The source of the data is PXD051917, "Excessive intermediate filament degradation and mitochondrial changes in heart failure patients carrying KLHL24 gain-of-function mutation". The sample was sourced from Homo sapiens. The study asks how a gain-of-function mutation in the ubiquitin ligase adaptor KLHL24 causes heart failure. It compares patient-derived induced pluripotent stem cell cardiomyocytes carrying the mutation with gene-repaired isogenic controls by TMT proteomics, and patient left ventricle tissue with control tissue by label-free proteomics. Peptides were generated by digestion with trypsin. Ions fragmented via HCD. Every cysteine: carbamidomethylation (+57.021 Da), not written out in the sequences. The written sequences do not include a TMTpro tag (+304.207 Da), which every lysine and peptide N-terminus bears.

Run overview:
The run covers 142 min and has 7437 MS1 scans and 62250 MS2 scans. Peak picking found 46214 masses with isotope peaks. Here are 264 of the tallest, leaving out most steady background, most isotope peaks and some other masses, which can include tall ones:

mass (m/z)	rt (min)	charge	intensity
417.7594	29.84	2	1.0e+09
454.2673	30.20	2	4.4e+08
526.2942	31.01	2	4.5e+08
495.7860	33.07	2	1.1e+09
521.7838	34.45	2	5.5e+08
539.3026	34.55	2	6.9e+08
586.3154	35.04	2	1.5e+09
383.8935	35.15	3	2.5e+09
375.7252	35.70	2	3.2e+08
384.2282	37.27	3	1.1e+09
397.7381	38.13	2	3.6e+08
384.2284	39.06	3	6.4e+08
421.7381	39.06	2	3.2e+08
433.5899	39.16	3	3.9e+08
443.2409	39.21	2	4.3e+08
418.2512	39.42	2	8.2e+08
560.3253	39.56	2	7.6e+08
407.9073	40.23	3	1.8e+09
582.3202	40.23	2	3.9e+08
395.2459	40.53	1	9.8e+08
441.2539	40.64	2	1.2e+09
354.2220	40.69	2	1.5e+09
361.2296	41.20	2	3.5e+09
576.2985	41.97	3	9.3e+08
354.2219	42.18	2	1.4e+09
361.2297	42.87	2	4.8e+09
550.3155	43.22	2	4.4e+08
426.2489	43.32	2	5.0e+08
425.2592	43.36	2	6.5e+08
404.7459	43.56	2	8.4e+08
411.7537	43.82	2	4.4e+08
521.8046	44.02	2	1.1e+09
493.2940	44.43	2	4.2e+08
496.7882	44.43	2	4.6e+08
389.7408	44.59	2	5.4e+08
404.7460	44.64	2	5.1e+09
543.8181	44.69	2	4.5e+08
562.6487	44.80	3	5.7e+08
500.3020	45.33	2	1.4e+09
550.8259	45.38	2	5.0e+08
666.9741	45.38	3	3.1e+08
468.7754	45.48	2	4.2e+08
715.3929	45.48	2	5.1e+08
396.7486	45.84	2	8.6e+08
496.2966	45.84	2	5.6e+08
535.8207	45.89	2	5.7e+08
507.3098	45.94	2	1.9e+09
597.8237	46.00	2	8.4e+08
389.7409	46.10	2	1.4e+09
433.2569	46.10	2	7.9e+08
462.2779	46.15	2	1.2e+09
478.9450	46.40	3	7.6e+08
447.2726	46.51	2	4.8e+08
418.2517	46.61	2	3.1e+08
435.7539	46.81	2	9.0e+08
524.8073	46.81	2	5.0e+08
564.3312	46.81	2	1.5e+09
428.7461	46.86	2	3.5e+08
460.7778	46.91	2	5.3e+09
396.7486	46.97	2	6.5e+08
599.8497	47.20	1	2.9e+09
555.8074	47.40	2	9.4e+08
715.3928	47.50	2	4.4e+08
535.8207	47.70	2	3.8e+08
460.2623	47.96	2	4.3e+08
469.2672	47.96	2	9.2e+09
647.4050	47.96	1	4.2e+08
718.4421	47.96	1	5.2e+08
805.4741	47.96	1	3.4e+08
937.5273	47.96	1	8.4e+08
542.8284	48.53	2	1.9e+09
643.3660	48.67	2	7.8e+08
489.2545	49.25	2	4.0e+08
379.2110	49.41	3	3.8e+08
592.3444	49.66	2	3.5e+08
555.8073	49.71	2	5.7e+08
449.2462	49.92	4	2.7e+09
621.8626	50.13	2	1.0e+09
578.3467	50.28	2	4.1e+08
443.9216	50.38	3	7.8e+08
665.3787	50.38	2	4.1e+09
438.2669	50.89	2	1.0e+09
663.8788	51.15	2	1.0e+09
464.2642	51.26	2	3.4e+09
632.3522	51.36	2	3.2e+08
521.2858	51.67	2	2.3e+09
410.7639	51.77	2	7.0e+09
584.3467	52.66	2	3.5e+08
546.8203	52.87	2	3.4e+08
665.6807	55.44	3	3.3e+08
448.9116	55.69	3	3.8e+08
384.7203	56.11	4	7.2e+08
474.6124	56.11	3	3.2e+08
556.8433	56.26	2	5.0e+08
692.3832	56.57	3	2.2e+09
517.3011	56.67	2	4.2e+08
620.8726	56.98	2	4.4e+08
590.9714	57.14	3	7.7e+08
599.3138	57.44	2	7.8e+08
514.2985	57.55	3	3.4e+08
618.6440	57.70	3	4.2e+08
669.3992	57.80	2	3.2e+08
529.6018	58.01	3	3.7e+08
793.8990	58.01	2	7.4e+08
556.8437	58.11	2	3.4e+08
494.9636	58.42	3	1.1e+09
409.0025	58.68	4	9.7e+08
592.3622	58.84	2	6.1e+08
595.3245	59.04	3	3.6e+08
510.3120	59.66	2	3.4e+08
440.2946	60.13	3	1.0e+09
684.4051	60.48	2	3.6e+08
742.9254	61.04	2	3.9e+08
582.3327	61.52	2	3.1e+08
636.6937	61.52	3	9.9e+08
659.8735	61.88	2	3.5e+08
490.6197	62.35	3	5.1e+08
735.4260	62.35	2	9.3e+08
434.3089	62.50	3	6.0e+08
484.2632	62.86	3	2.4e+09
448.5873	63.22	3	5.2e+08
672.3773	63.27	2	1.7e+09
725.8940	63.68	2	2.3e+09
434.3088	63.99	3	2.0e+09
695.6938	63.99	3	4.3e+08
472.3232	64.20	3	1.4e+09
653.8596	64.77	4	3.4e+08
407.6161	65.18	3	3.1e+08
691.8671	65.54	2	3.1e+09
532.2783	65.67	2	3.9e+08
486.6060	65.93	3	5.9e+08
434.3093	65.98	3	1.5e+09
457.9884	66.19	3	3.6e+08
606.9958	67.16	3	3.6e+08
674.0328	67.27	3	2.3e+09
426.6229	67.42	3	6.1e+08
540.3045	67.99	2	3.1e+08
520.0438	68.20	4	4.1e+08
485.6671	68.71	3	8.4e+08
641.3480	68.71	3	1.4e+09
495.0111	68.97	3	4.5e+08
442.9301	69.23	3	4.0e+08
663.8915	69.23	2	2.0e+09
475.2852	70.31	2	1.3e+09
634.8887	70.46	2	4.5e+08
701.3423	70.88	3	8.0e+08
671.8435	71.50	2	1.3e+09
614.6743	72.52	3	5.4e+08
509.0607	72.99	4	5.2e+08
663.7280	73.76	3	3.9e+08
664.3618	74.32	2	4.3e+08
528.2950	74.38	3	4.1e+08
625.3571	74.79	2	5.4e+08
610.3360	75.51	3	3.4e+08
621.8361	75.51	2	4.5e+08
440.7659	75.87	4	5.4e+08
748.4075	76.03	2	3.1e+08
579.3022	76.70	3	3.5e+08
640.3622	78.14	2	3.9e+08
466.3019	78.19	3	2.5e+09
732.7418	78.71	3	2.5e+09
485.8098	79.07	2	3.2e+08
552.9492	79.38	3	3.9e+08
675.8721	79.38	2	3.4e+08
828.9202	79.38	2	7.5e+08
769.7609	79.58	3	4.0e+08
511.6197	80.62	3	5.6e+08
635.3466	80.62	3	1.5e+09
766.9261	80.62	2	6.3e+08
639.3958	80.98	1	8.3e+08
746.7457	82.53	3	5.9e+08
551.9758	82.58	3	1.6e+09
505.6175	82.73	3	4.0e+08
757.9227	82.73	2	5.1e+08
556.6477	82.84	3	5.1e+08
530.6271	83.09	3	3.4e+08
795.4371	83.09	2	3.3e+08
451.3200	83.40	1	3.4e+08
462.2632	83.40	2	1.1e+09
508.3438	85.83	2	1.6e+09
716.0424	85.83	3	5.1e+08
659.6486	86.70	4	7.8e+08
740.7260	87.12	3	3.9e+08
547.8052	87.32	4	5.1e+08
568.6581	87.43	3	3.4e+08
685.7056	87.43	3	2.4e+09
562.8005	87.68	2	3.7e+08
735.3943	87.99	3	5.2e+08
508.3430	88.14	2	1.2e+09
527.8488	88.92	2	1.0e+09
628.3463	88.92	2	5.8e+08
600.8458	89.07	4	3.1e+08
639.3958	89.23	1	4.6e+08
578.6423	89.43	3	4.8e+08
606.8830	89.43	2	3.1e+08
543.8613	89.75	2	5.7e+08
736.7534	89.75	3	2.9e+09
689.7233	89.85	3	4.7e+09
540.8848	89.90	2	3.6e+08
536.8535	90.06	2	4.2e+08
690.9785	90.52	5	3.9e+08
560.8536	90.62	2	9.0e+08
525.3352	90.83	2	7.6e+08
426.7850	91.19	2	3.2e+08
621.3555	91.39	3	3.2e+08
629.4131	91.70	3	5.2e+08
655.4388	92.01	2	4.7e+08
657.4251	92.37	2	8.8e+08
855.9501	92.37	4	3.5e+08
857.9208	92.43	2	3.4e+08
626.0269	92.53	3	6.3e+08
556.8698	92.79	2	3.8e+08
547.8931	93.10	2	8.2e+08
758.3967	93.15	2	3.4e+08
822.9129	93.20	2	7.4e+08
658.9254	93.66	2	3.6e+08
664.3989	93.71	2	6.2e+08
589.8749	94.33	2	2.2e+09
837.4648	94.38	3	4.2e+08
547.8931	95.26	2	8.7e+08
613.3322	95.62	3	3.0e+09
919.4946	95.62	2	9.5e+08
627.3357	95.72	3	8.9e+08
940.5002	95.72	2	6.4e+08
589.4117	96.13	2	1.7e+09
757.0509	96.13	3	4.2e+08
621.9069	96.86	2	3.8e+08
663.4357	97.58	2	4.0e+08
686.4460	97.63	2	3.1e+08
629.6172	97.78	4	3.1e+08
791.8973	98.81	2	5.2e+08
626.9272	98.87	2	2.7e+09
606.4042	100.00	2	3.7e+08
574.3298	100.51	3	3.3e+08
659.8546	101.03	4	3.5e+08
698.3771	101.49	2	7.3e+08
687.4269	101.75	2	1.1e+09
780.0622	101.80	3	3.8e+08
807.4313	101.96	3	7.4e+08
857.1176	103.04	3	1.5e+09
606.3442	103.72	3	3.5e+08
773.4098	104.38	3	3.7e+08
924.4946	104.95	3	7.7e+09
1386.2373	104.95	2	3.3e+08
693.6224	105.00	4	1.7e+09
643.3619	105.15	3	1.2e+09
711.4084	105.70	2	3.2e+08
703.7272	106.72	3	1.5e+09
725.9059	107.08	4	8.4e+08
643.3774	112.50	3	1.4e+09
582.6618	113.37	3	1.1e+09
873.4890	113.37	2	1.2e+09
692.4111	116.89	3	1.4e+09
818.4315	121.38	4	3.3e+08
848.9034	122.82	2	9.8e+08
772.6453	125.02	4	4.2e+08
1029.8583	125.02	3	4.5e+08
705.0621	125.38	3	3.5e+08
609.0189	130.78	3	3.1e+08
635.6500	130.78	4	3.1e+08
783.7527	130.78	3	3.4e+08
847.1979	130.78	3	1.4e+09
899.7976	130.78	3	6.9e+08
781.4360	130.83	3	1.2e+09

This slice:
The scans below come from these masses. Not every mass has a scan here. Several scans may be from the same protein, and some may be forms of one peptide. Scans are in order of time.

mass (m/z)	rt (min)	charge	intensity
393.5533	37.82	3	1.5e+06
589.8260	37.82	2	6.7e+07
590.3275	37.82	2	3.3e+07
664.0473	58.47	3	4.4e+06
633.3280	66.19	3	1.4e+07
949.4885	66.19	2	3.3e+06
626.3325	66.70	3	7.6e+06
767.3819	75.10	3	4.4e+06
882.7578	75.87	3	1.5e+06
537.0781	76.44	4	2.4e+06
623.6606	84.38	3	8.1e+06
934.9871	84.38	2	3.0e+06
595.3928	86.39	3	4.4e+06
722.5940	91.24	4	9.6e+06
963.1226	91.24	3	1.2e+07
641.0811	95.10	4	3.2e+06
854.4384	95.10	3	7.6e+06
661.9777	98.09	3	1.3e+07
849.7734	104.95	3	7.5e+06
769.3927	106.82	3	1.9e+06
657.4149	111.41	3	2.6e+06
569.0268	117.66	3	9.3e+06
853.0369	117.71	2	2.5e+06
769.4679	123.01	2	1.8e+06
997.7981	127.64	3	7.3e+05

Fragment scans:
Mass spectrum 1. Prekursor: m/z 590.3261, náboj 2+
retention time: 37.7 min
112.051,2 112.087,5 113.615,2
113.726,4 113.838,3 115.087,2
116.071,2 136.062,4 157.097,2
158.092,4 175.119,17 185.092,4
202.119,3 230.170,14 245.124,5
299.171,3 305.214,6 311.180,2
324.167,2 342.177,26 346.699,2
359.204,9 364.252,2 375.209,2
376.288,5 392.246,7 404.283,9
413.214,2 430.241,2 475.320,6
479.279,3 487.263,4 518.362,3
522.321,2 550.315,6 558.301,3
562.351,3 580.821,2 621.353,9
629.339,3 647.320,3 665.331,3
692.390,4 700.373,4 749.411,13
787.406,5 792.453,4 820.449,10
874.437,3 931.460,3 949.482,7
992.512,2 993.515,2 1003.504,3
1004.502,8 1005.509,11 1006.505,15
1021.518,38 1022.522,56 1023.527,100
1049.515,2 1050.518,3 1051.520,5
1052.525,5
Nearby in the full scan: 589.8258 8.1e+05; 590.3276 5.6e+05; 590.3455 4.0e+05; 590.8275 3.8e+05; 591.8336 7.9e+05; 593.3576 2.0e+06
Fragment annotation: 342.177: y3-NH3 | 175.119: y1 | 749.411: b6 | 820.449: b7 | 621.353: b4 | 359.204: y3 | 392.246: b1 | 305.214: intact tag | 550.315: b3 | 112.087: immonium R-NH3 | 787.406: y9 | 245.124: y2-NH3 | 692.390: b5 | 158.092: y1-NH3 | 487.263: y5 | 792.453: a7 | 700.373: y8 | 629.339: y7 | 558.301: y6 | 479.279: b2 | 413.214: y4-NH3 | 430.241: y4 | 580.821: prec-H2O++ | 364.252: a1 | 522.321: a3
Putative peptide: SSAAAGAPSR picked at isotope +1 (confident, 99%)
Protein: Latent-transforming growth factor beta-binding protein 1 (LTBP1, Q14766)

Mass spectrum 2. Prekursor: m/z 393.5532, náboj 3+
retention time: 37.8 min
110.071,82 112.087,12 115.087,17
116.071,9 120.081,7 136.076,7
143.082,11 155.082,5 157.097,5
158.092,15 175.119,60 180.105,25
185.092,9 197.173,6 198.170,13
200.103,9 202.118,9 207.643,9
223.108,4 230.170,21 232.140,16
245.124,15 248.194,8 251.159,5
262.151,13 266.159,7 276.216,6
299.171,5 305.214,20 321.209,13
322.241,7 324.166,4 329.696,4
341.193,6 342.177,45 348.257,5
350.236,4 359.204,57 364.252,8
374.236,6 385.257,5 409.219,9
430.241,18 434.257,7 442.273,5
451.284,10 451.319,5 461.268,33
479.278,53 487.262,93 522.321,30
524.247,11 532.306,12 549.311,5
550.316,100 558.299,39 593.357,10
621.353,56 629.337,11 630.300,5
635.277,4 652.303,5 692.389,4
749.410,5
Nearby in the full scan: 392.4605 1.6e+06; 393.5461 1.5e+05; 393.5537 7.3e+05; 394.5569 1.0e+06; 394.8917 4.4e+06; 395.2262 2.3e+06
Fragment annotation: 550.316: b3 | 487.262: y5 | 175.119: y1 | 359.204: y3 | 621.353: b4 | 479.278: b2 | 342.177: y3-NH3 | 558.299: y6 | 461.268: b2-H2O | 522.321: a3 | 180.105: y3++ | 305.214: intact tag | 430.241: y4 | 115.087: int. AA-CO | 158.092: y1-NH3 | 245.124: y2-NH3 | 262.151: y2 | 112.087: immonium R-NH3 | 532.306: b3-H2O | 143.082: int. AA | 629.337: y7 | 593.357: a4 | 451.284: a2 | 200.103: int. AAG | 185.092: int. PS | 364.252: a1 | 341.193: y3-H2O | 157.097: int. PS-CO | 749.410: b6 | 692.389: b5
Putative peptide: SSAAAGAPSR (confident, 99%)
Protein: Latent-transforming growth factor beta-binding protein 1 (LTBP1, Q14766)

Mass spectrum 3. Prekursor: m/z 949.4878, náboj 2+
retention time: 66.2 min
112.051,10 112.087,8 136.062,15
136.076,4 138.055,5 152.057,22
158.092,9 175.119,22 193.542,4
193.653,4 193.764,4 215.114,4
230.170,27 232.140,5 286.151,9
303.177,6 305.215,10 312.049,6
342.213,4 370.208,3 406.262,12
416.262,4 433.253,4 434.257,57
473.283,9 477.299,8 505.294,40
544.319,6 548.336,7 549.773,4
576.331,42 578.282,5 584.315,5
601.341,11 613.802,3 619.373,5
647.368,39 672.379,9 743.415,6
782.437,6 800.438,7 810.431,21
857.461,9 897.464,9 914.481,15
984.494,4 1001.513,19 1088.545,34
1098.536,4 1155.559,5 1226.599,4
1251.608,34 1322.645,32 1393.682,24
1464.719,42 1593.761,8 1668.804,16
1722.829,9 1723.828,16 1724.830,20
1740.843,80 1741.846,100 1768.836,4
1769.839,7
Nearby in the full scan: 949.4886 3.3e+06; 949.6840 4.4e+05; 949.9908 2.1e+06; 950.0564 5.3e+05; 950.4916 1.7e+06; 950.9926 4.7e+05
Fragment annotation: 434.257: b1 | 1464.719: y18 | 576.331: b3 | 505.294: b2 | 647.368: b4 | 1251.608: y15 | 1088.545: y14 | 1322.645: y16 | 1393.682: y17 | 175.119: y1 | 810.431: b5 | 1001.513: y13 | 914.481: y12 | 406.262: a1 | 601.341: y7 | 305.215: intact tag | 897.464: b6 | 158.092: y1-NH3 | 857.461: y11 | 672.379: y8 | 473.283: y5 | 286.151: y3-NH3 | 112.087: immonium R-NH3 | 477.299: a2 | 548.336: a3 | 800.438: y10 | 743.415: y9 | 303.177: y3 | 782.437: a5 | 544.319: y6 | 232.140: y2 | 584.315: y7-NH3 | 619.373: a4 | 1155.559: b10 | 136.076: immonium Y | 984.494: b7 | 1226.599: b11 | 215.114: y2-NH3 | 416.262: y4 | 1098.536: b9
Putative peptide: EAAAYSSGGGAAGAGLAGR (confident, 99%)
Protein: Transcription factor GATA-4 (GATA4, P43694)

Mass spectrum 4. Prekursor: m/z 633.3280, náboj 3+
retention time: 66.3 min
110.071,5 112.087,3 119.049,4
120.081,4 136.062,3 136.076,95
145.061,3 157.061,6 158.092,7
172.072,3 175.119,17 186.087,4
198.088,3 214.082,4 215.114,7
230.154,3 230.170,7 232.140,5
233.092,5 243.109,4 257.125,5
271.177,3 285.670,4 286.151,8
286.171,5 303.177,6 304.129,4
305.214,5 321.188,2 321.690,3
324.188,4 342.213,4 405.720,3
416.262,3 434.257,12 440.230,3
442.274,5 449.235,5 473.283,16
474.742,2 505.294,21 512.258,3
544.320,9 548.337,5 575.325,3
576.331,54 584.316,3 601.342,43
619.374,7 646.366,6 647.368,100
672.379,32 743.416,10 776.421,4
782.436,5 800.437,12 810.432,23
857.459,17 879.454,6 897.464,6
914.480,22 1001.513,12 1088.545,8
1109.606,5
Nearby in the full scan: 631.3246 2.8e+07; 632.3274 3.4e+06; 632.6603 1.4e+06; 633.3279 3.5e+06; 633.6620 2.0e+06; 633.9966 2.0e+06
Same neutral mass as scan 3, at another charge and at about the same time. Shared peaks include scan 3's y7, y8, y9, y10, y11, y12, y13 and y14.
Fragment annotation: 647.368: b4 | 136.076: immonium Y | 576.331: b3 | 601.342: y7 | 672.379: y8 | 810.432: b5 | 914.480: y12 | 505.294: b2 | 175.119: y1 | 857.459: y11 | 473.283: y5 | 800.437: y10 | 434.257: b1 | 1001.513: y13 | 743.416: y9 | 544.320: y6 | 1088.545: y14 | 286.151: y3-NH3 | 158.092: y1-NH3 | 215.114: y2-NH3 | 619.374: a4 | 303.177: y3 | 879.454: b6-H2O | 897.464: b6 | 305.214: intact tag | 449.235: y12-NH3++ | 782.436: a5 | 548.337: a3 | 232.140: y2 | 257.125: int. GGAA | 186.087: int. GGA | 243.109: int. GGGA | 584.316: y7-NH3 | 416.262: y4 | 145.061: int. SG | 172.072: int. GGG | 112.087: immonium R-NH3
Putative peptide: EAAAYSSGGGAAGAGLAGR (confident, 99%)
Protein: Transcription factor GATA-4 (GATA4, P43694)

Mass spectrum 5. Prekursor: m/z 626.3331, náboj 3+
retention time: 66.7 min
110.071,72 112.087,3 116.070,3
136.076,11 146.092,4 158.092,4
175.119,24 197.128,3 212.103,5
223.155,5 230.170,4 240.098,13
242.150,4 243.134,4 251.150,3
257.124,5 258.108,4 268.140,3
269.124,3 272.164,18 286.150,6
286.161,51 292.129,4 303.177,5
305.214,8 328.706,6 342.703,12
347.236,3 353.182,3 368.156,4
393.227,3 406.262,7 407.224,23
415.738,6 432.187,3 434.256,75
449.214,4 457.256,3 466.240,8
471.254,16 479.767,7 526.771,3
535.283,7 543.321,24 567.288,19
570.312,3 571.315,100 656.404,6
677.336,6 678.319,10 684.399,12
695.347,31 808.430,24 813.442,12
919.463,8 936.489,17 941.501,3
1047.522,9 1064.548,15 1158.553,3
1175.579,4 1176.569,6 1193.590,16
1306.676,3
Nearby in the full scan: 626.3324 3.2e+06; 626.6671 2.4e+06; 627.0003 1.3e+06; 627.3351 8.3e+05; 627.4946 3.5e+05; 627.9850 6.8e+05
Fragment annotation: 571.315: b2 | 434.256: b1 | 110.071: immonium H | 286.161: b2++ | 695.347: y5 | 808.430: y6 | 175.119: y1 | 543.321: a2 | 407.224: b4++ | 567.288: y4 | 936.489: y7 | 1193.590: y9 | 471.254: b5++ | 1064.548: y8 | 240.098: int. EQ-H2O | 684.399: b3 | 813.442: b4 | 342.703: b3++ | 136.076: immonium Y | 678.319: y5-NH3 | 1047.522: y8-NH3 | 466.240: y3 | 305.214: intact tag | 919.463: y7-NH3 | 406.262: a1 | 535.283: b6++ | 1176.569: y9-NH3 | 656.404: a3 | 286.150: y2-NH3 | 677.336: y5-H2O | 303.177: y2 | 223.155: int. HI-CO | 257.124: int. QQ | 449.214: y3-NH3 | 258.108: int. EQ | 242.150: int. QI | 158.092: y1-NH3 | 292.129: int. YQ | 1175.579: y9-H2O | 243.134: int. IE | 251.150: int. HI | 112.087: immonium R-NH3 | 1306.676: y10 | 941.501: b5 | 526.771: b6-NH3++
Putative peptide: EHIEQQIQTYQR (confident, 99%)
Protein: Exocyst complex component 7 (EXOC7, Q9UPT5)

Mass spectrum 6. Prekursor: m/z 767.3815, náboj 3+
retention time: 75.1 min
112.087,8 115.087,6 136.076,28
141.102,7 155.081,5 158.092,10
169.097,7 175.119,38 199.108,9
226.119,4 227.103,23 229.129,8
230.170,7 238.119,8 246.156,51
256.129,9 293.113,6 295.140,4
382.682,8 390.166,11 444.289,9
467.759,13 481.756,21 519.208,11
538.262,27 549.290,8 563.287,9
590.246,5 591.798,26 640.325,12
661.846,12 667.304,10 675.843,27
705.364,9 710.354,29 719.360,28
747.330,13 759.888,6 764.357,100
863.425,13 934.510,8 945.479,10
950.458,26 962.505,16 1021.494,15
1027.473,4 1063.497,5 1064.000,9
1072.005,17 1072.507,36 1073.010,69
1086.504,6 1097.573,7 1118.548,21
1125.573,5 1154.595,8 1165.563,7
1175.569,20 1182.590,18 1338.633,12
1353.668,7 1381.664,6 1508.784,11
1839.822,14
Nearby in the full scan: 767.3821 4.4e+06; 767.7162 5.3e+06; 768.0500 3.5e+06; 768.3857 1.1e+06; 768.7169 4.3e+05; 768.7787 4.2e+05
Fragment annotation: 764.357: y6 | 246.156: y2 | 175.119: y1 | 710.354: b11-H2O++ | 719.360: b11++ | 136.076: immonium Y | 538.262: y4 | 675.843: b10++ | 950.458: y8 | 591.798: b8++ | 227.103: int. PE | 1118.548: y10 | 481.756: b6++ | 1175.569: y11 | 1182.590: b8 | 962.505: b6 | 1021.494: y9 | 1839.822: y17 | 747.330: y6-NH3 | 863.425: y7 | 640.325: b9++ | 1338.633: y12 | 519.208: int. PEYE | 390.166: int. PEY | 158.092: y1-NH3 | 945.479: b6-NH3 | 667.304: y5 | 256.129: int. PAS | 199.108: int. PE-CO | 563.287: b7++ | 1154.595: a8 | 934.510: a6 | 229.129: y2-NH3 | 238.119: int. PAS-H2O | 112.087: immonium R-NH3 | 382.682: y6++ | 141.102: int. PA-CO | 169.097: int. PA | 1097.573: a7 | 1165.563: b8-NH3 | 293.113: int. EY | 759.888: b12-H2O++ | 590.246: int. PEYEA | 1125.573: b7 | 155.081: int. GP | 226.119: int. GPA
Putative peptide: RPMSGEYGPASVPEYEAR (confident, 99%)
Protein: Soluble lamin-associated protein of 75 kDa (FAM169A, Q9Y6X4)

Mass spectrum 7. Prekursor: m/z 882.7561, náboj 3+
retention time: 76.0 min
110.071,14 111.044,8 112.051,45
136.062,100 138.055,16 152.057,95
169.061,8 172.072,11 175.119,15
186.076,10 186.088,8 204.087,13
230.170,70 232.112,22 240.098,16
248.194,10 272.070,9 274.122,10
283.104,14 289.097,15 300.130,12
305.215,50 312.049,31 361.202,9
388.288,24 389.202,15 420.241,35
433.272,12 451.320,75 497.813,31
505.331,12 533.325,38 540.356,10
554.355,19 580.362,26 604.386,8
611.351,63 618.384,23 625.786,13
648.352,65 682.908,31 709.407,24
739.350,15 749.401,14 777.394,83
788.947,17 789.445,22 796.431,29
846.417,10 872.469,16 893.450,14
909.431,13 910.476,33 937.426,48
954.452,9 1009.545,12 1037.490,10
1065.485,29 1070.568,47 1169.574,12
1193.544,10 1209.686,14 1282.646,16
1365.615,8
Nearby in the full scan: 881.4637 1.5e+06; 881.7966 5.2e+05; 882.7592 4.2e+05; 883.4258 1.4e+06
Fragment annotation: 777.394: b4 | 451.320: y1 | 648.352: b3 | 611.351: y2 | 305.215: intact tag | 937.426: b5 | 533.325: b2 | 420.241: b1 | 910.476: y5 | 796.431: y4 | 1065.485: b6 | 1282.646: y8 | 893.450: y5-NH3 | 749.401: a4 | 909.431: a5 | 1169.574: y7 | 1009.545: y6 | 300.130: int. QGN | 505.331: a2 | 1037.490: a6 | 1193.544: b7
Putative peptide: DIDECQQGNLCVNGQCK (confident, 99%)
Protein: Latent-transforming growth factor beta-binding protein 1 (LTBP1, Q14766)

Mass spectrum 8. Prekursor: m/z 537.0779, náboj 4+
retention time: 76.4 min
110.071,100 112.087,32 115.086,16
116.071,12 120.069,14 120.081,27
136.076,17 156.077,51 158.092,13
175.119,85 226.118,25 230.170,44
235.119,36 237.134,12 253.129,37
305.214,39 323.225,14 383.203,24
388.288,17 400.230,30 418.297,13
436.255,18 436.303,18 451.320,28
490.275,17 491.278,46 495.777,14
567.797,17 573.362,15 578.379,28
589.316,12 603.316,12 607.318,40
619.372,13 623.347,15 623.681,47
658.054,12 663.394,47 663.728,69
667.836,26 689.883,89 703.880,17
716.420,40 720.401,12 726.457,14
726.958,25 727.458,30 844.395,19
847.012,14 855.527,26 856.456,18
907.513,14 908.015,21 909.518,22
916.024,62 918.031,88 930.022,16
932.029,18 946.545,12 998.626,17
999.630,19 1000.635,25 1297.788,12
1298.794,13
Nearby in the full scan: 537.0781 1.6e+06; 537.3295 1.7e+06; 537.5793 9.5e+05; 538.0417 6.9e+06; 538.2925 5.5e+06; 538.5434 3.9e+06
Fragment annotation: 175.119: y1 | 607.318: b3 | 305.214: intact tag | 112.087: immonium R-NH3 | 400.230: y3 | 578.379: y7++ | 855.527: y12++ | 383.203: y3-NH3 | 436.255: b1 | 847.012: y12-NH3++ | 495.777: b6++ | 158.092: y1-NH3 | 720.401: b4
Putative peptide: MNGINRPLIKPQR (confident, 99%)
Protein: Transcription factor GATA-4 (GATA4, P43694)

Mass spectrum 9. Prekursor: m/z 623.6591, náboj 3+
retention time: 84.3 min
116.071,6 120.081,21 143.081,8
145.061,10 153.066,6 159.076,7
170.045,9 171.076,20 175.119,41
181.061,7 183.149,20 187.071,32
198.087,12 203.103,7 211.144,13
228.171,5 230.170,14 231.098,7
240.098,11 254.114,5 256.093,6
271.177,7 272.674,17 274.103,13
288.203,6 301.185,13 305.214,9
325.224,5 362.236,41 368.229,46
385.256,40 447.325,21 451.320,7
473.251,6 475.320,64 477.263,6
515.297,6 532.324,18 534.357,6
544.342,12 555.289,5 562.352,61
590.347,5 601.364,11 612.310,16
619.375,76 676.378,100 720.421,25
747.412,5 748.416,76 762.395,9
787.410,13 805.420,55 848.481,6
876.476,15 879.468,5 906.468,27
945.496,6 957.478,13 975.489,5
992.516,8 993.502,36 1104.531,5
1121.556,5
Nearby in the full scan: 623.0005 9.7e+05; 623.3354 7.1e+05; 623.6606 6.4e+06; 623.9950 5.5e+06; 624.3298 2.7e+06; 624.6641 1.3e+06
Fragment annotation: 676.378: y6 | 619.375: b4 | 748.416: b5 | 475.320: b2 | 562.352: b3 | 805.420: y7 | 368.229: y3-NH3 | 362.236: b1 | 175.119: y1 | 385.256: y3 | 993.502: y9 | 187.071: int. GE | 906.468: y8 | 720.421: a5 | 447.325: a2 | 120.081: immonium F | 183.149: int. PL-CO | 532.324: y4 | 876.476: b6 | 274.103: int. SGE | 787.410: y7-H2O | 211.144: int. PL | 544.342: b3-H2O | 601.364: b4-H2O | 145.061: int. SG | 305.214: intact tag | 159.076: int. GE-CO | 231.098: int. TE | 271.177: y2-NH3 | 203.103: int. TE-CO | 256.093: int. SGE-H2O | 945.496: b7-H2O | 534.357: a3 | 515.297: y4-NH3 | 848.481: a6 | 288.203: y2 | 1104.531: y10-NH3 | 975.489: y9-H2O | 1121.556: y10
Putative peptide: GISGEQSTEGSFPLR (confident, 99%)
Protein: Latent-transforming growth factor beta-binding protein 1 (LTBP1, Q14766)

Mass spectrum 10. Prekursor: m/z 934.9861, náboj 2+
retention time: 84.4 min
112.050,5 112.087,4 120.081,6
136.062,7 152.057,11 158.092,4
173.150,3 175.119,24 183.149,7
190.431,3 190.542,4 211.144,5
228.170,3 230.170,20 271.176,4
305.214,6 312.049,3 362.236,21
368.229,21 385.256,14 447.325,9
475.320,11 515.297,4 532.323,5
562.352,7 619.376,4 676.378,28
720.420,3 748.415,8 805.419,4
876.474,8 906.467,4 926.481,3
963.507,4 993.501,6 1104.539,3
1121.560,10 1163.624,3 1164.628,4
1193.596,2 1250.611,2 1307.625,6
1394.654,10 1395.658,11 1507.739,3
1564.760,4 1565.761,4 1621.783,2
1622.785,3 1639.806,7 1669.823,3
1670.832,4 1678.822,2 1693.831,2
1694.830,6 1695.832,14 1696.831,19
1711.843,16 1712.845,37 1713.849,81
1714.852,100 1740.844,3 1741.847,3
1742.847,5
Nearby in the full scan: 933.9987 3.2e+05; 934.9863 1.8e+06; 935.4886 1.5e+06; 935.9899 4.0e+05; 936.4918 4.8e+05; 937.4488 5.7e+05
Same neutral mass as scan 9, at another charge and at about the same time. The peaks in common include scan 9's y1, y3, y4, y6, y7, y8, y9 and y10.
Fragment annotation: 676.378: y6 | 175.119: y1 | 368.229: y3-NH3 | 362.236: b1 | 385.256: y3 | 475.320: b2 | 1395.658: y13 13C | 1121.560: y10 | 1394.654: y13 | 447.325: a2 | 748.415: b5 | 876.474: b6 | 562.352: b3 | 120.081: immonium F | 993.501: y9 | 305.214: intact tag | 1307.625: y12 | 532.323: y4 | 963.507: b7 | 515.297: y4-NH3 | 805.419: y7 | 112.087: immonium R-NH3 | 271.176: y2-NH3 | 906.467: y8 | 619.376: b4 | 158.092: y1-NH3 | 926.481: prec-NH3++ | 1507.739: y14 | 1104.539: y10-NH3 | 720.420: a5 | 1250.611: b10 | 1193.596: b9
Putative peptide: GISGEQSTEGSFPLR (confident, 99%)
Protein: Latent-transforming growth factor beta-binding protein 1 (LTBP1, Q14766)

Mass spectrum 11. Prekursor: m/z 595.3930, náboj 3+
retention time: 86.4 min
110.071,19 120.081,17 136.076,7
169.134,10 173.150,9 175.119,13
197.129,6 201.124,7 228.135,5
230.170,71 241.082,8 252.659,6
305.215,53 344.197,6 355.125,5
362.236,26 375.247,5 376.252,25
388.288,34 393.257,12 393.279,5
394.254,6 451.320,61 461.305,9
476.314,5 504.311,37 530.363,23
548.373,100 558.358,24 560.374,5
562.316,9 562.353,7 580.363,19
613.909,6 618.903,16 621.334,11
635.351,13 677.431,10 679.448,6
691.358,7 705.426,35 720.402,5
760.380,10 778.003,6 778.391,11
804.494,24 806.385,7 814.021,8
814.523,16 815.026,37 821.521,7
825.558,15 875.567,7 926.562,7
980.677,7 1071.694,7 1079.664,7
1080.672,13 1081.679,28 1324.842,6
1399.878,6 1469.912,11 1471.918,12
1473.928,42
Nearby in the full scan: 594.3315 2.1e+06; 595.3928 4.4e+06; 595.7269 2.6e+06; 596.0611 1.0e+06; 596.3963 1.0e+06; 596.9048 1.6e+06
Fragment annotation: 548.373: y2 | 451.320: y1 | 305.215: intact tag | 705.426: b4 | 362.236: b1 | 804.494: b5 | 558.358: b3 | 530.363: a3 | 120.081: immonium F | 618.903: b6++ | 677.431: a4 | 980.677: y3 | 875.567: int. PVFVK | 344.197: int. PVF | 679.448: int. FVK | 613.909: y5++
Putative peptide: GPVFVKPK (confident, 99%)
Protein: Latent-transforming growth factor beta-binding protein 1 (LTBP1, Q14766)

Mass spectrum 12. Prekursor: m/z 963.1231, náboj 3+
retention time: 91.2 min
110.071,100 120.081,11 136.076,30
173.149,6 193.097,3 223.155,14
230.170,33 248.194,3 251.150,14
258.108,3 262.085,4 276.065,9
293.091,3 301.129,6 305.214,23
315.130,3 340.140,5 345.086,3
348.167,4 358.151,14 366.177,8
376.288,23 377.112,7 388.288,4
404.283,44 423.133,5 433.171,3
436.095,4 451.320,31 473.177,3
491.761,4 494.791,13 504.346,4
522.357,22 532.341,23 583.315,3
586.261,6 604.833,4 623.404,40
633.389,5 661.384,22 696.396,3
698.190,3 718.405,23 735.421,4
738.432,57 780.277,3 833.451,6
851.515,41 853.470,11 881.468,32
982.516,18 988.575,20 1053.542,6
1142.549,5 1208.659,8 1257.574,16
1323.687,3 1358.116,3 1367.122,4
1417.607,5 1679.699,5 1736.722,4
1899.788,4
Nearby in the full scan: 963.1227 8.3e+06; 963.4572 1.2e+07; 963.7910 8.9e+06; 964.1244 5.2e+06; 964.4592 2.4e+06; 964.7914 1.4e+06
Fragment annotation: 110.071: immonium H | 738.432: y4 | 404.283: b1 | 851.515: y5 | 623.404: y3 | 881.468: b5 | 451.320: y1 | 136.076: immonium Y | 718.405: b4 | 305.214: intact tag | 532.341: b2 | 376.288: a1 | 661.384: b3 | 522.357: y2 | 988.575: y6 | 982.516: b6 | 1257.574: b8 | 358.151: int. GYH | 251.150: int. HL | 223.155: int. HL-CO | 494.791: y6++ | 853.470: a5 | 120.081: immonium F | 276.065: int. CD | 1208.659: y8 | 366.177: int. HLD | 377.112: int. TCD | 301.129: int. YH | 633.389: a3 | 1679.699: b11 | 1142.549: b7 | 423.133: int. DCF | 1417.607: b9 | 1736.722: b12 | 262.085: int. TC | 436.095: int. CDC | 604.833: y8++ | 1899.788: b13 | 504.346: a2 | 1323.687: y9 | 315.130: int. QEG | 258.108: int. QE | 473.177: int. DGYH
Putative peptide: VQEGYTCDCFDGYHLDTAK (confident, 99%)
Protein: Latent-transforming growth factor beta-binding protein 1 (LTBP1, Q14766)

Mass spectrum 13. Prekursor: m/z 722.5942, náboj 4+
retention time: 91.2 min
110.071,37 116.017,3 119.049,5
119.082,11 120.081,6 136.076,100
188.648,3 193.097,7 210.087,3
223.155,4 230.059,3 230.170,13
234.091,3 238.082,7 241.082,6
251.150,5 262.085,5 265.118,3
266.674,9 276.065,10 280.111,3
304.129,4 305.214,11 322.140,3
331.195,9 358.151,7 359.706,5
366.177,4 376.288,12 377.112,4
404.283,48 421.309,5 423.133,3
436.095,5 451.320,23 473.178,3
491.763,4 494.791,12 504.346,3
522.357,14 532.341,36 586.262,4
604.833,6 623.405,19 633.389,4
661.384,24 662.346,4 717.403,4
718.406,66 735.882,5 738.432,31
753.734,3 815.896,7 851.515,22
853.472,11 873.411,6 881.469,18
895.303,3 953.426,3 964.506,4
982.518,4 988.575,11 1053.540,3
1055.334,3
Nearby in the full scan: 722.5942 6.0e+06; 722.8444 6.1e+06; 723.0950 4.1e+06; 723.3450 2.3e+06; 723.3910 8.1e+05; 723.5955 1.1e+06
The same neutral mass as scan 12, at another charge and at about the same time. Recurring here: that scan's y1, y2, y3, y4, y5, y6, y6++ and y8++.
Fragment annotation: 136.076: immonium Y | 718.406: b4 | 404.283: b1 | 110.071: immonium H | 532.341: b2 | 738.432: y4 | 661.384: b3 | 451.320: y1 | 851.515: y5 | 623.405: y3 | 881.469: b5 | 522.357: y2 | 494.791: y6++ | 376.288: a1 | 853.472: a5 | 305.214: intact tag | 988.575: y6 | 276.065: int. CD | 358.151: int. GYH | 815.896: y11++ | 120.081: immonium F | 604.833: y8++ | 873.411: y12++ | 251.150: int. HL | 262.085: int. TC | 436.095: int. CDC | 735.882: y10++ | 633.389: a3 | 223.155: int. HL-CO | 982.518: b6 | 377.112: int. TCD | 662.346: y9++ | 366.177: int. HLD | 964.506: b6-H2O | 304.129: int. GYT-H2O | 265.118: int. YT | 473.178: int. DGYH | 953.426: y13++ | 322.140: int. GYT | 504.346: a2 | 234.091: int. TC-CO | 423.133: int. DCF
Putative peptide: VQEGYTCDCFDGYHLDTAK (confident, 99%)
Protein: Latent-transforming growth factor beta-binding protein 1 (LTBP1, Q14766)

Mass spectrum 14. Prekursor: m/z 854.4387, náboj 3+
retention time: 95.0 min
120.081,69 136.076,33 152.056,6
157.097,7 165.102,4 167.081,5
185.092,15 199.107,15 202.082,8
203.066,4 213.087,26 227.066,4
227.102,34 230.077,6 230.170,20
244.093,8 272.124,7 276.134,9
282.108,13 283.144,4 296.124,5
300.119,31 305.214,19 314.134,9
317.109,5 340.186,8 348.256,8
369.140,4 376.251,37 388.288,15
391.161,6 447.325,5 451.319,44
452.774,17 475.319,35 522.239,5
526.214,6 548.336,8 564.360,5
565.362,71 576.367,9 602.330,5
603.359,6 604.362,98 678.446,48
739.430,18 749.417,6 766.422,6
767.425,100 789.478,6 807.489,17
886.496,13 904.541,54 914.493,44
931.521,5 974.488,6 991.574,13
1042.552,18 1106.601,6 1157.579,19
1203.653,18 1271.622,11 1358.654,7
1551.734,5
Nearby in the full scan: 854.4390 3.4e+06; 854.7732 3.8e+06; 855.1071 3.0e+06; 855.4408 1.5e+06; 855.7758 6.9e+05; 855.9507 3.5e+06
Fragment annotation: 767.425: b4 | 604.362: b3 | 565.362: y2 | 120.081: immonium F | 904.541: y5 | 678.446: y3 | 451.319: y1 | 914.493: b5 | 376.251: b1 | 475.319: b2 | 227.102: int. PE | 136.076: immonium Y | 300.119: int. SPD | 213.087: int. PD | 305.214: intact tag | 1157.579: b7 | 1203.653: y8 | 739.430: a4 | 1042.552: b6 | 807.489: y4 | 452.774: y5++ | 199.107: int. PE-CO | 185.092: int. SP | 282.108: int. SPD-H2O | 991.574: y6 | 886.496: a5 | 1271.622: b8 | 314.134: int. SPE | 276.134: int. FQ | 576.367: a3 | 340.186: int. PEL | 348.256: a1 | 244.093: int. QD | 548.336: y2-NH3 | 202.082: int. NS | 1358.654: b9 | 157.097: int. SP-CO | 391.161: int. FQD | 526.214: int. PDSPE | 1106.601: y7 | 230.077: int. DN | 789.478: y4-H2O | 749.417: b4-H2O | 602.330: y8++ | 447.325: a2 | 317.109: int. DNS | 167.081: int. SP-H2O | 296.124: int. SPE-H2O | 203.066: int. DS
Putative peptide: AVEYFQDNSPDSPELNK (confident, 99%)
Protein: Exocyst complex component 7 (EXOC7, Q9UPT5)

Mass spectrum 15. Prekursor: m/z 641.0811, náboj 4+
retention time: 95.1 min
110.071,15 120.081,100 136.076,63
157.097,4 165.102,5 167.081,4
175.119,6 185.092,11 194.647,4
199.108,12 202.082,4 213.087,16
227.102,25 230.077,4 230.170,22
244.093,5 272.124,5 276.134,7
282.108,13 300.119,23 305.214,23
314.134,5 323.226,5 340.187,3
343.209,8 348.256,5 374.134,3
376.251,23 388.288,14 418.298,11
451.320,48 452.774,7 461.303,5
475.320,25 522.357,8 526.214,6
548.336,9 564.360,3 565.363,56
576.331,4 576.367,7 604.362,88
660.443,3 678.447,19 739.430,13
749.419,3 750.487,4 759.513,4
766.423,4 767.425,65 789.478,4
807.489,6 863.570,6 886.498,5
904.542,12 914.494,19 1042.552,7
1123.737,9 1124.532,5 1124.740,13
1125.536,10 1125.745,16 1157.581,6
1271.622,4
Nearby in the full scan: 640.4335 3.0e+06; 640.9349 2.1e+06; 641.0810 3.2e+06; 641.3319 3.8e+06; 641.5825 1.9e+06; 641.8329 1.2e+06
Same neutral mass as scan 14, at another charge and at about the same time. Shared peaks include scan 14's b7, b8, y1, y2, y3, y4, y5 and y5++.
Fragment annotation: 120.081: immonium F | 604.362: b3 | 767.425: b4 | 136.076: immonium Y | 565.363: y2 | 451.320: y1 | 227.102: int. PE | 475.320: b2 | 376.251: b1 | 305.214: intact tag | 300.119: int. SPD | 678.447: y3 | 914.494: b5 | 213.087: int. PD | 739.430: a4 | 282.108: int. SPD-H2O | 199.108: int. PE-CO | 904.542: y5 | 185.092: int. SP | 548.336: y2-NH3 | 576.367: a3 | 276.134: int. FQ | 452.774: y5++ | 1042.552: b6 | 807.489: y4 | 526.214: int. PDSPE | 1157.581: b7 | 244.093: int. QD | 314.134: int. SPE | 348.256: a1 | 886.498: a5 | 167.081: int. SP-H2O | 157.097: int. SP-CO | 789.478: y4-H2O | 1271.622: b8 | 230.077: int. DN | 202.082: int. NS | 749.419: b4-H2O | 340.187: int. PEL
Putative peptide: AVEYFQDNSPDSPELNK (confident, 99%)
Protein: Exocyst complex component 7 (EXOC7, Q9UPT5)

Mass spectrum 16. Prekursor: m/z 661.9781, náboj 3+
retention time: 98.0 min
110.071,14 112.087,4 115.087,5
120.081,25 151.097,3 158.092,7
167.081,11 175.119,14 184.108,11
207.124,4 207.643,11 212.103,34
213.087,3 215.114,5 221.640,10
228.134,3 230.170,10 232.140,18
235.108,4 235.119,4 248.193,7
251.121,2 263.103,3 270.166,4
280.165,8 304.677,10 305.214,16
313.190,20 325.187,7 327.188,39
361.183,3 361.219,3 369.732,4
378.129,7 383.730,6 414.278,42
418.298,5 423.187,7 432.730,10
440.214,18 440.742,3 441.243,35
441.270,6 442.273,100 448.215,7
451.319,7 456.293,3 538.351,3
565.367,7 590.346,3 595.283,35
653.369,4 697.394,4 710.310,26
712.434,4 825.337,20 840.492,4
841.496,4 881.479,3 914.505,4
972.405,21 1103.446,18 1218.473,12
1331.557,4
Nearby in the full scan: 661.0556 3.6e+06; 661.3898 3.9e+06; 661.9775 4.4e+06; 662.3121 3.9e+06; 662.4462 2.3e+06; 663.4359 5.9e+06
Fragment annotation: 442.273: b1 | 414.278: a1 | 327.188: b3++ | 441.243: b5++ | 595.283: y5 | 212.103: int. PN | 710.310: y6 | 120.081: immonium F | 972.405: y8 | 825.337: y7 | 232.140: y2 | 440.214: int. PNLD | 1103.446: y9 | 305.214: intact tag | 175.119: y1 | 110.071: immonium H | 1218.473: y10 | 184.108: int. PN-CO | 221.640: b1++ | 432.730: b5-NH3++ | 158.092: y1-NH3 | 448.215: y4 | 325.187: int. PNL | 378.129: int. FDD | 383.730: b4++ | 215.114: y2-NH3 | 1331.557: y11 | 653.369: b3 | 112.087: immonium R-NH3 | 235.108: int. FS | 270.166: b2++ | 881.479: b5 | 228.134: int. NL | 263.103: int. FD | 361.183: y3
Putative peptide: HPNLDMFDDFSEGR (confident, 99%)
Protein: Transcription factor GATA-4 (GATA4, P43694)

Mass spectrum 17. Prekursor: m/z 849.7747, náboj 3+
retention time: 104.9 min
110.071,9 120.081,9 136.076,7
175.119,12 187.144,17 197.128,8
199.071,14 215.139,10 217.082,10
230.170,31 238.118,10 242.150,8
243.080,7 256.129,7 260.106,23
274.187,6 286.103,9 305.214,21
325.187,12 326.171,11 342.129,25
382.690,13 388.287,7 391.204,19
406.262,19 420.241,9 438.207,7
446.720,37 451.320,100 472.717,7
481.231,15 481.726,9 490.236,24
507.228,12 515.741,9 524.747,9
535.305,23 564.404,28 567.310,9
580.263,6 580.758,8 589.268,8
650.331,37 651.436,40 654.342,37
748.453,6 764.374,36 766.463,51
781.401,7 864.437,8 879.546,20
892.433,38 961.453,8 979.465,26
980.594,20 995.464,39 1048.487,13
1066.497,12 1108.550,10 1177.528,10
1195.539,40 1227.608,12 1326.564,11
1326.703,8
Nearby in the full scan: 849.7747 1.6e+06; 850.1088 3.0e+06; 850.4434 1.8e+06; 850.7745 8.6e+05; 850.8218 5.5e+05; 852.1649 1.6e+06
Fragment annotation: 451.320: y1 | 766.463: y4 | 651.436: y3 | 1195.539: b8 | 892.433: b5 | 650.331: b3 | 764.374: b4 | 564.404: y2 | 979.465: b6 | 260.106: int. MQ | 535.305: b2 | 305.214: intact tag | 980.594: y6 | 879.546: y5 | 406.262: b1 | 187.144: int. LT-CO | 199.071: int. SE-H2O | 1048.487: b7-H2O | 1066.497: b7 | 217.082: int. SE | 215.139: int. LT | 1177.528: b8-H2O | 242.150: int. QL | 197.128: int. LT-H2O | 961.453: b6-H2O | 864.437: a5 | 748.453: y4-H2O
Putative peptide: TEDNQSSEMQLTIDSLK (confident, 99%)
Protein: Soluble lamin-associated protein of 75 kDa (FAM169A, Q9Y6X4)

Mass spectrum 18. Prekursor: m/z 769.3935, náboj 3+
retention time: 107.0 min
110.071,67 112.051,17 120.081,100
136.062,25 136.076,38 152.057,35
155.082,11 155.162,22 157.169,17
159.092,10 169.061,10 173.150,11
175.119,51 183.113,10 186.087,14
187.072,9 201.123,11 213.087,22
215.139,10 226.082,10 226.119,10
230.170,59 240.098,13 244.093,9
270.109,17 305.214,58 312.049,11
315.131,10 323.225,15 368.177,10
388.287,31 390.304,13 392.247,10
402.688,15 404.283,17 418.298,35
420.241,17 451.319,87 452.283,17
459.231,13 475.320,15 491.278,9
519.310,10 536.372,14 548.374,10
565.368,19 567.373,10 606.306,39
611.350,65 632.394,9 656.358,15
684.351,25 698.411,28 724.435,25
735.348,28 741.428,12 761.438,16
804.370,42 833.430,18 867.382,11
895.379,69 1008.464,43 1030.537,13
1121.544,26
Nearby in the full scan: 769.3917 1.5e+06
Fragment annotation: 120.081: immonium F | 451.319: y1 | 895.379: b5 | 611.350: y2 | 305.214: intact tag | 1008.464: b6 | 606.306: b3 | 735.348: b4 | 1121.544: b7 | 724.435: y3 | 420.241: b1 | 867.382: a5 | 315.131: int. GQE | 392.247: a1 | 491.278: b2
Putative peptide: DADECLLFGQEICK (confident, 99%)
Protein: Latent-transforming growth factor beta-binding protein 1 (LTBP1, Q14766)

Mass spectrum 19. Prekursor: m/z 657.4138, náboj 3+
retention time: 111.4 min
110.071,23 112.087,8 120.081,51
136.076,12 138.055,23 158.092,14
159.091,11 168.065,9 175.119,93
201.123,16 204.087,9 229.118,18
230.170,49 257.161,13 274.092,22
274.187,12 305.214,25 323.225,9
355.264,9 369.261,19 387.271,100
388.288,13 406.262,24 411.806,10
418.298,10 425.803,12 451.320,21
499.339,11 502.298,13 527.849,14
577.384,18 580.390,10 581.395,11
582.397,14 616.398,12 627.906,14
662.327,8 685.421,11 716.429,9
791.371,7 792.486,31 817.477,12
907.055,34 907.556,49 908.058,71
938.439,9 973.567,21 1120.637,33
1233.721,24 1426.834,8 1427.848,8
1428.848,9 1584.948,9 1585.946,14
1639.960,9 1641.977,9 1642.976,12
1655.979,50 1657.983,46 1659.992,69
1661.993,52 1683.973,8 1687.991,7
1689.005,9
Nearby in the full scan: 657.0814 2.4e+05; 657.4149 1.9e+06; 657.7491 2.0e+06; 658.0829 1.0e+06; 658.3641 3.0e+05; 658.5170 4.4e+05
Fragment annotation: 387.271: y3 | 175.119: y1 | 120.081: immonium F | 1120.637: y10 | 792.486: b9++ | 305.214: intact tag | 1233.721: y11 | 973.567: y9 | 369.261: b1++ | 577.384: b5++ | 627.906: b6++ | 158.092: y1-NH3 | 527.849: b4++ | 257.161: y2-NH3 | 502.298: y4 | 425.803: b2++ | 274.187: y2 | 817.477: y7 | 499.339: b3++ | 716.429: y6 | 112.087: immonium R-NH3
Putative peptide: KIFGVTTLDIVR (confident, 99%)
Protein: Malate dehydrogenase, mitochondrial (MDH2, P40926)

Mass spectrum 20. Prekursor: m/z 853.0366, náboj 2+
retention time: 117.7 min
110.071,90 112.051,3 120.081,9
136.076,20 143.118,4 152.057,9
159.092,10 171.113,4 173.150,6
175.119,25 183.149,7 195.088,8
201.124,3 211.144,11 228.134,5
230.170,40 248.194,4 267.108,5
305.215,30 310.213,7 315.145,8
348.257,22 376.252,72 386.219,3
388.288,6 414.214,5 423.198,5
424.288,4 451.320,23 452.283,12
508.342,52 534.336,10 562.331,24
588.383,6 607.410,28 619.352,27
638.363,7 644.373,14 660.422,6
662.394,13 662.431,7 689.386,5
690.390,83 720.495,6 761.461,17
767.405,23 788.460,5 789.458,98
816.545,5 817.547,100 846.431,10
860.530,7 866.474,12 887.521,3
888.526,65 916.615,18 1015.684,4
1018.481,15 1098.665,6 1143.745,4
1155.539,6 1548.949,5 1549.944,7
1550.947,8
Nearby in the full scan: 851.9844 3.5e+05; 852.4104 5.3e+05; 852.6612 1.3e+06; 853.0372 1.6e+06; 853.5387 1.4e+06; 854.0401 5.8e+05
Fragment annotation: 817.547: y5 | 789.458: b5 | 690.390: b4 | 376.252: b1 | 888.526: b6 | 508.342: y2 | 305.215: intact tag | 607.410: y3 | 619.352: b3 | 562.331: b2 | 451.320: y1 | 348.257: a1 | 916.615: y6 | 761.461: a5 | 662.394: a4 | 211.144: int. PL | 159.092: immonium W | 534.336: a2 | 315.145: int. WGA | 860.530: a6 | 183.149: int. PL-CO | 310.213: int. VPL | 1098.665: b8 | 720.495: y4 | 414.214: int. WGAV | 228.134: int. GAV | 1015.684: y7 | 171.113: int. AV | 1143.745: y9 | 143.118: int. AV-CO
Putative peptide: AWGAVVPLVGK (confident, 99%)
Protein: CYFIP-related Rac1 interactor B (CYRIB, Q9NUQ9)

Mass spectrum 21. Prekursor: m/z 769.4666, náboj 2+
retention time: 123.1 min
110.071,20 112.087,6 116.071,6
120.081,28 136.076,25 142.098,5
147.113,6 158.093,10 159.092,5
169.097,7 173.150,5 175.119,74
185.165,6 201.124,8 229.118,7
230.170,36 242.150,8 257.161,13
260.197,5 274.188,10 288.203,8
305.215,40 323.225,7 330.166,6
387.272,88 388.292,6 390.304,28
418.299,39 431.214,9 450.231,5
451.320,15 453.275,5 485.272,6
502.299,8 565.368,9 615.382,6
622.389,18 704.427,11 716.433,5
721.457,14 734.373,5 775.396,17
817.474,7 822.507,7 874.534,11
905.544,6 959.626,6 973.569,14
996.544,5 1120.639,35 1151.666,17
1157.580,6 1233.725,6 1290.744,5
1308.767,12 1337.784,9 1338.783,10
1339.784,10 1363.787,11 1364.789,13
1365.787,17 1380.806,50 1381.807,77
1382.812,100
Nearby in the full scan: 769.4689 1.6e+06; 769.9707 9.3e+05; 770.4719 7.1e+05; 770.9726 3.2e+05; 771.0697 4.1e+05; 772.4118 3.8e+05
Relative to scan 19, the neutral mass is about 432.30 Da lighter. Shared peaks include that scan's y1, y2, y3, y4, y6, y7, y9 and y10.
Fragment annotation: 387.272: y3 | 175.119: y1 | 305.215: intact tag | 418.299: b1 | 1120.639: y10 | 390.304: a1 | 120.081: immonium F | 622.389: b3 | 1151.666: b8 | 973.569: y9 | 721.457: b4 | 257.161: y2-NH3 | 274.188: y2 | 158.093: y1-NH3 | 565.368: b2 | 431.214: int. TTLD | 201.124: int. VT | 502.299: y4 | 822.507: b5 | 229.118: int. LD | 817.474: y7 | 112.087: immonium R-NH3 | 615.382: y5 | 905.544: b6-H2O | 330.166: int. TLD | 485.272: y4-NH3 | 716.433: y6
Putative peptide: IFGVTTLDIVR (confident, 99%)
Protein: Malate dehydrogenase, mitochondrial (MDH2, P40926)

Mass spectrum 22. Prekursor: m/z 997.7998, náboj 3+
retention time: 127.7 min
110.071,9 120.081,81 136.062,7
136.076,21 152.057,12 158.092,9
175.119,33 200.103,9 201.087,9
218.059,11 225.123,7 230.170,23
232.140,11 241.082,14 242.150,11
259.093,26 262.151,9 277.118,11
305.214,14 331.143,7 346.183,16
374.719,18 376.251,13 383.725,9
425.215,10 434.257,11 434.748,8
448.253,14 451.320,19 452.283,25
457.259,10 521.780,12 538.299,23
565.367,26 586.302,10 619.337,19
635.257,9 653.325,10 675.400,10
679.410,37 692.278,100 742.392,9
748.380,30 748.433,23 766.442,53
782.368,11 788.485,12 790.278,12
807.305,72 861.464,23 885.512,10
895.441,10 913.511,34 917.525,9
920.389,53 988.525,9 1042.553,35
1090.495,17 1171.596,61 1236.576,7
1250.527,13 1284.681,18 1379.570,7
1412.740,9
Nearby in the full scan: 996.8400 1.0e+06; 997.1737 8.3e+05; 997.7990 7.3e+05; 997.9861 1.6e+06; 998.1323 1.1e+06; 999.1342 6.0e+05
Fragment annotation: 692.278: y6 | 120.081: immonium F | 807.305: y7 | 1171.596: b7 | 766.442: b4 | 920.389: y8 | 679.410: b3 | 1042.553: b6 | 913.511: b5 | 175.119: y1 | 565.367: b2 | 259.093: int. EE | 452.283: b1 | 748.433: b4-H2O | 1284.681: b8 | 1090.495: y10 | 346.183: y3 | 241.082: int. EE-H2O | 305.214: intact tag | 1250.527: y11 | 790.278: y7-NH3 | 242.150: int. LQ | 232.140: y2 | 218.059: int. CG | 277.118: int. FE | 885.512: a5 | 201.087: int. AE | 1412.740: b9 | 158.092: y1-NH3 | 200.103: int. QA | 635.257: y5 | 1379.570: y12 | 331.143: int. CGI
Putative peptide: FLNSFEELQAEECGILN(deam)GCENGR (confident, 99%)
Protein: Latent-transforming growth factor beta-binding protein 1 (LTBP1, Q14766)

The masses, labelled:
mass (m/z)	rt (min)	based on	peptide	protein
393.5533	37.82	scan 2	SSAAAGAPSR	LTBP1
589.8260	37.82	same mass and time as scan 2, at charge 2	SSAAAGAPSR	LTBP1
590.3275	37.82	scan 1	SSAAAGAPSR picked at isotope +1	LTBP1
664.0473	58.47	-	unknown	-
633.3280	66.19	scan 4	EAAAYSSGGGAAGAGLAGR	GATA4
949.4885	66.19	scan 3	EAAAYSSGGGAAGAGLAGR	GATA4
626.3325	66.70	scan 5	EHIEQQIQTYQR	EXOC7
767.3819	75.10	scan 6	RPMSGEYGPASVPEYEAR	FAM169A
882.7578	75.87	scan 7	DIDECQQGNLCVNGQCK	LTBP1
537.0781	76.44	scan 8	MNGINRPLIKPQR	GATA4
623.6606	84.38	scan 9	GISGEQSTEGSFPLR	LTBP1
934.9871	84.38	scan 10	GISGEQSTEGSFPLR	LTBP1
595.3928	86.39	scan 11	GPVFVKPK	LTBP1
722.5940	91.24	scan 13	VQEGYTCDCFDGYHLDTAK	LTBP1
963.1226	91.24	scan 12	VQEGYTCDCFDGYHLDTAK	LTBP1
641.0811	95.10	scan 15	AVEYFQDNSPDSPELNK	EXOC7
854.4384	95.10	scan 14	AVEYFQDNSPDSPELNK	EXOC7
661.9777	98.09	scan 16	HPNLDMFDDFSEGR	GATA4
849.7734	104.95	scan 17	TEDNQSSEMQLTIDSLK	FAM169A
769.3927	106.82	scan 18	DADECLLFGQEICK	LTBP1
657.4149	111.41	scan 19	KIFGVTTLDIVR	MDH2
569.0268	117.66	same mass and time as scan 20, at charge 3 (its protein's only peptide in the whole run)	AWGAVVPLVGK	CYRIB (rests on one peptide)
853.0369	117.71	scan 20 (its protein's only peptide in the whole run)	AWGAVVPLVGK	CYRIB (rests on one peptide)
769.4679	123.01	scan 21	IFGVTTLDIVR	MDH2
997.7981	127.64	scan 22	FLNSFEELQAEECGILN(deam)GCENGR	LTBP1

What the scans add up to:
- Scans 1, 2, 7, 9, 10, 11, 12, 13, 18 and 22: 7 peptides of Latent-transforming growth factor beta-binding protein 1 (LTBP1, Q14766). These scans cover residues 65-74, 319-333, 753-760, 1079-1095, 1424-1437, 1613-1635 and 1639-1657 of its 1721 residues.
- Scans 3, 4, 8 and 16: 3 peptides of Transcription factor GATA-4 (GATA4, P43694). These scans cover residues 128-146, 202-215 and 247-259 of its 442 residues.
- Scans 5, 14 and 15: 2 peptides of Exocyst complex component 7 (EXOC7, Q9UPT5). These scans cover residues 122-138 and 610-621 of its 735 residues.
- Scans 6 and 17: 2 peptides of Soluble lamin-associated protein of 75 kDa (FAM169A, Q9Y6X4). These scans cover residues 275-309 of its 670 residues.
- Scans 19 and 21: 2 peptides of Malate dehydrogenase, mitochondrial (MDH2, P40926). These scans cover residues 165-176 of its 338 residues.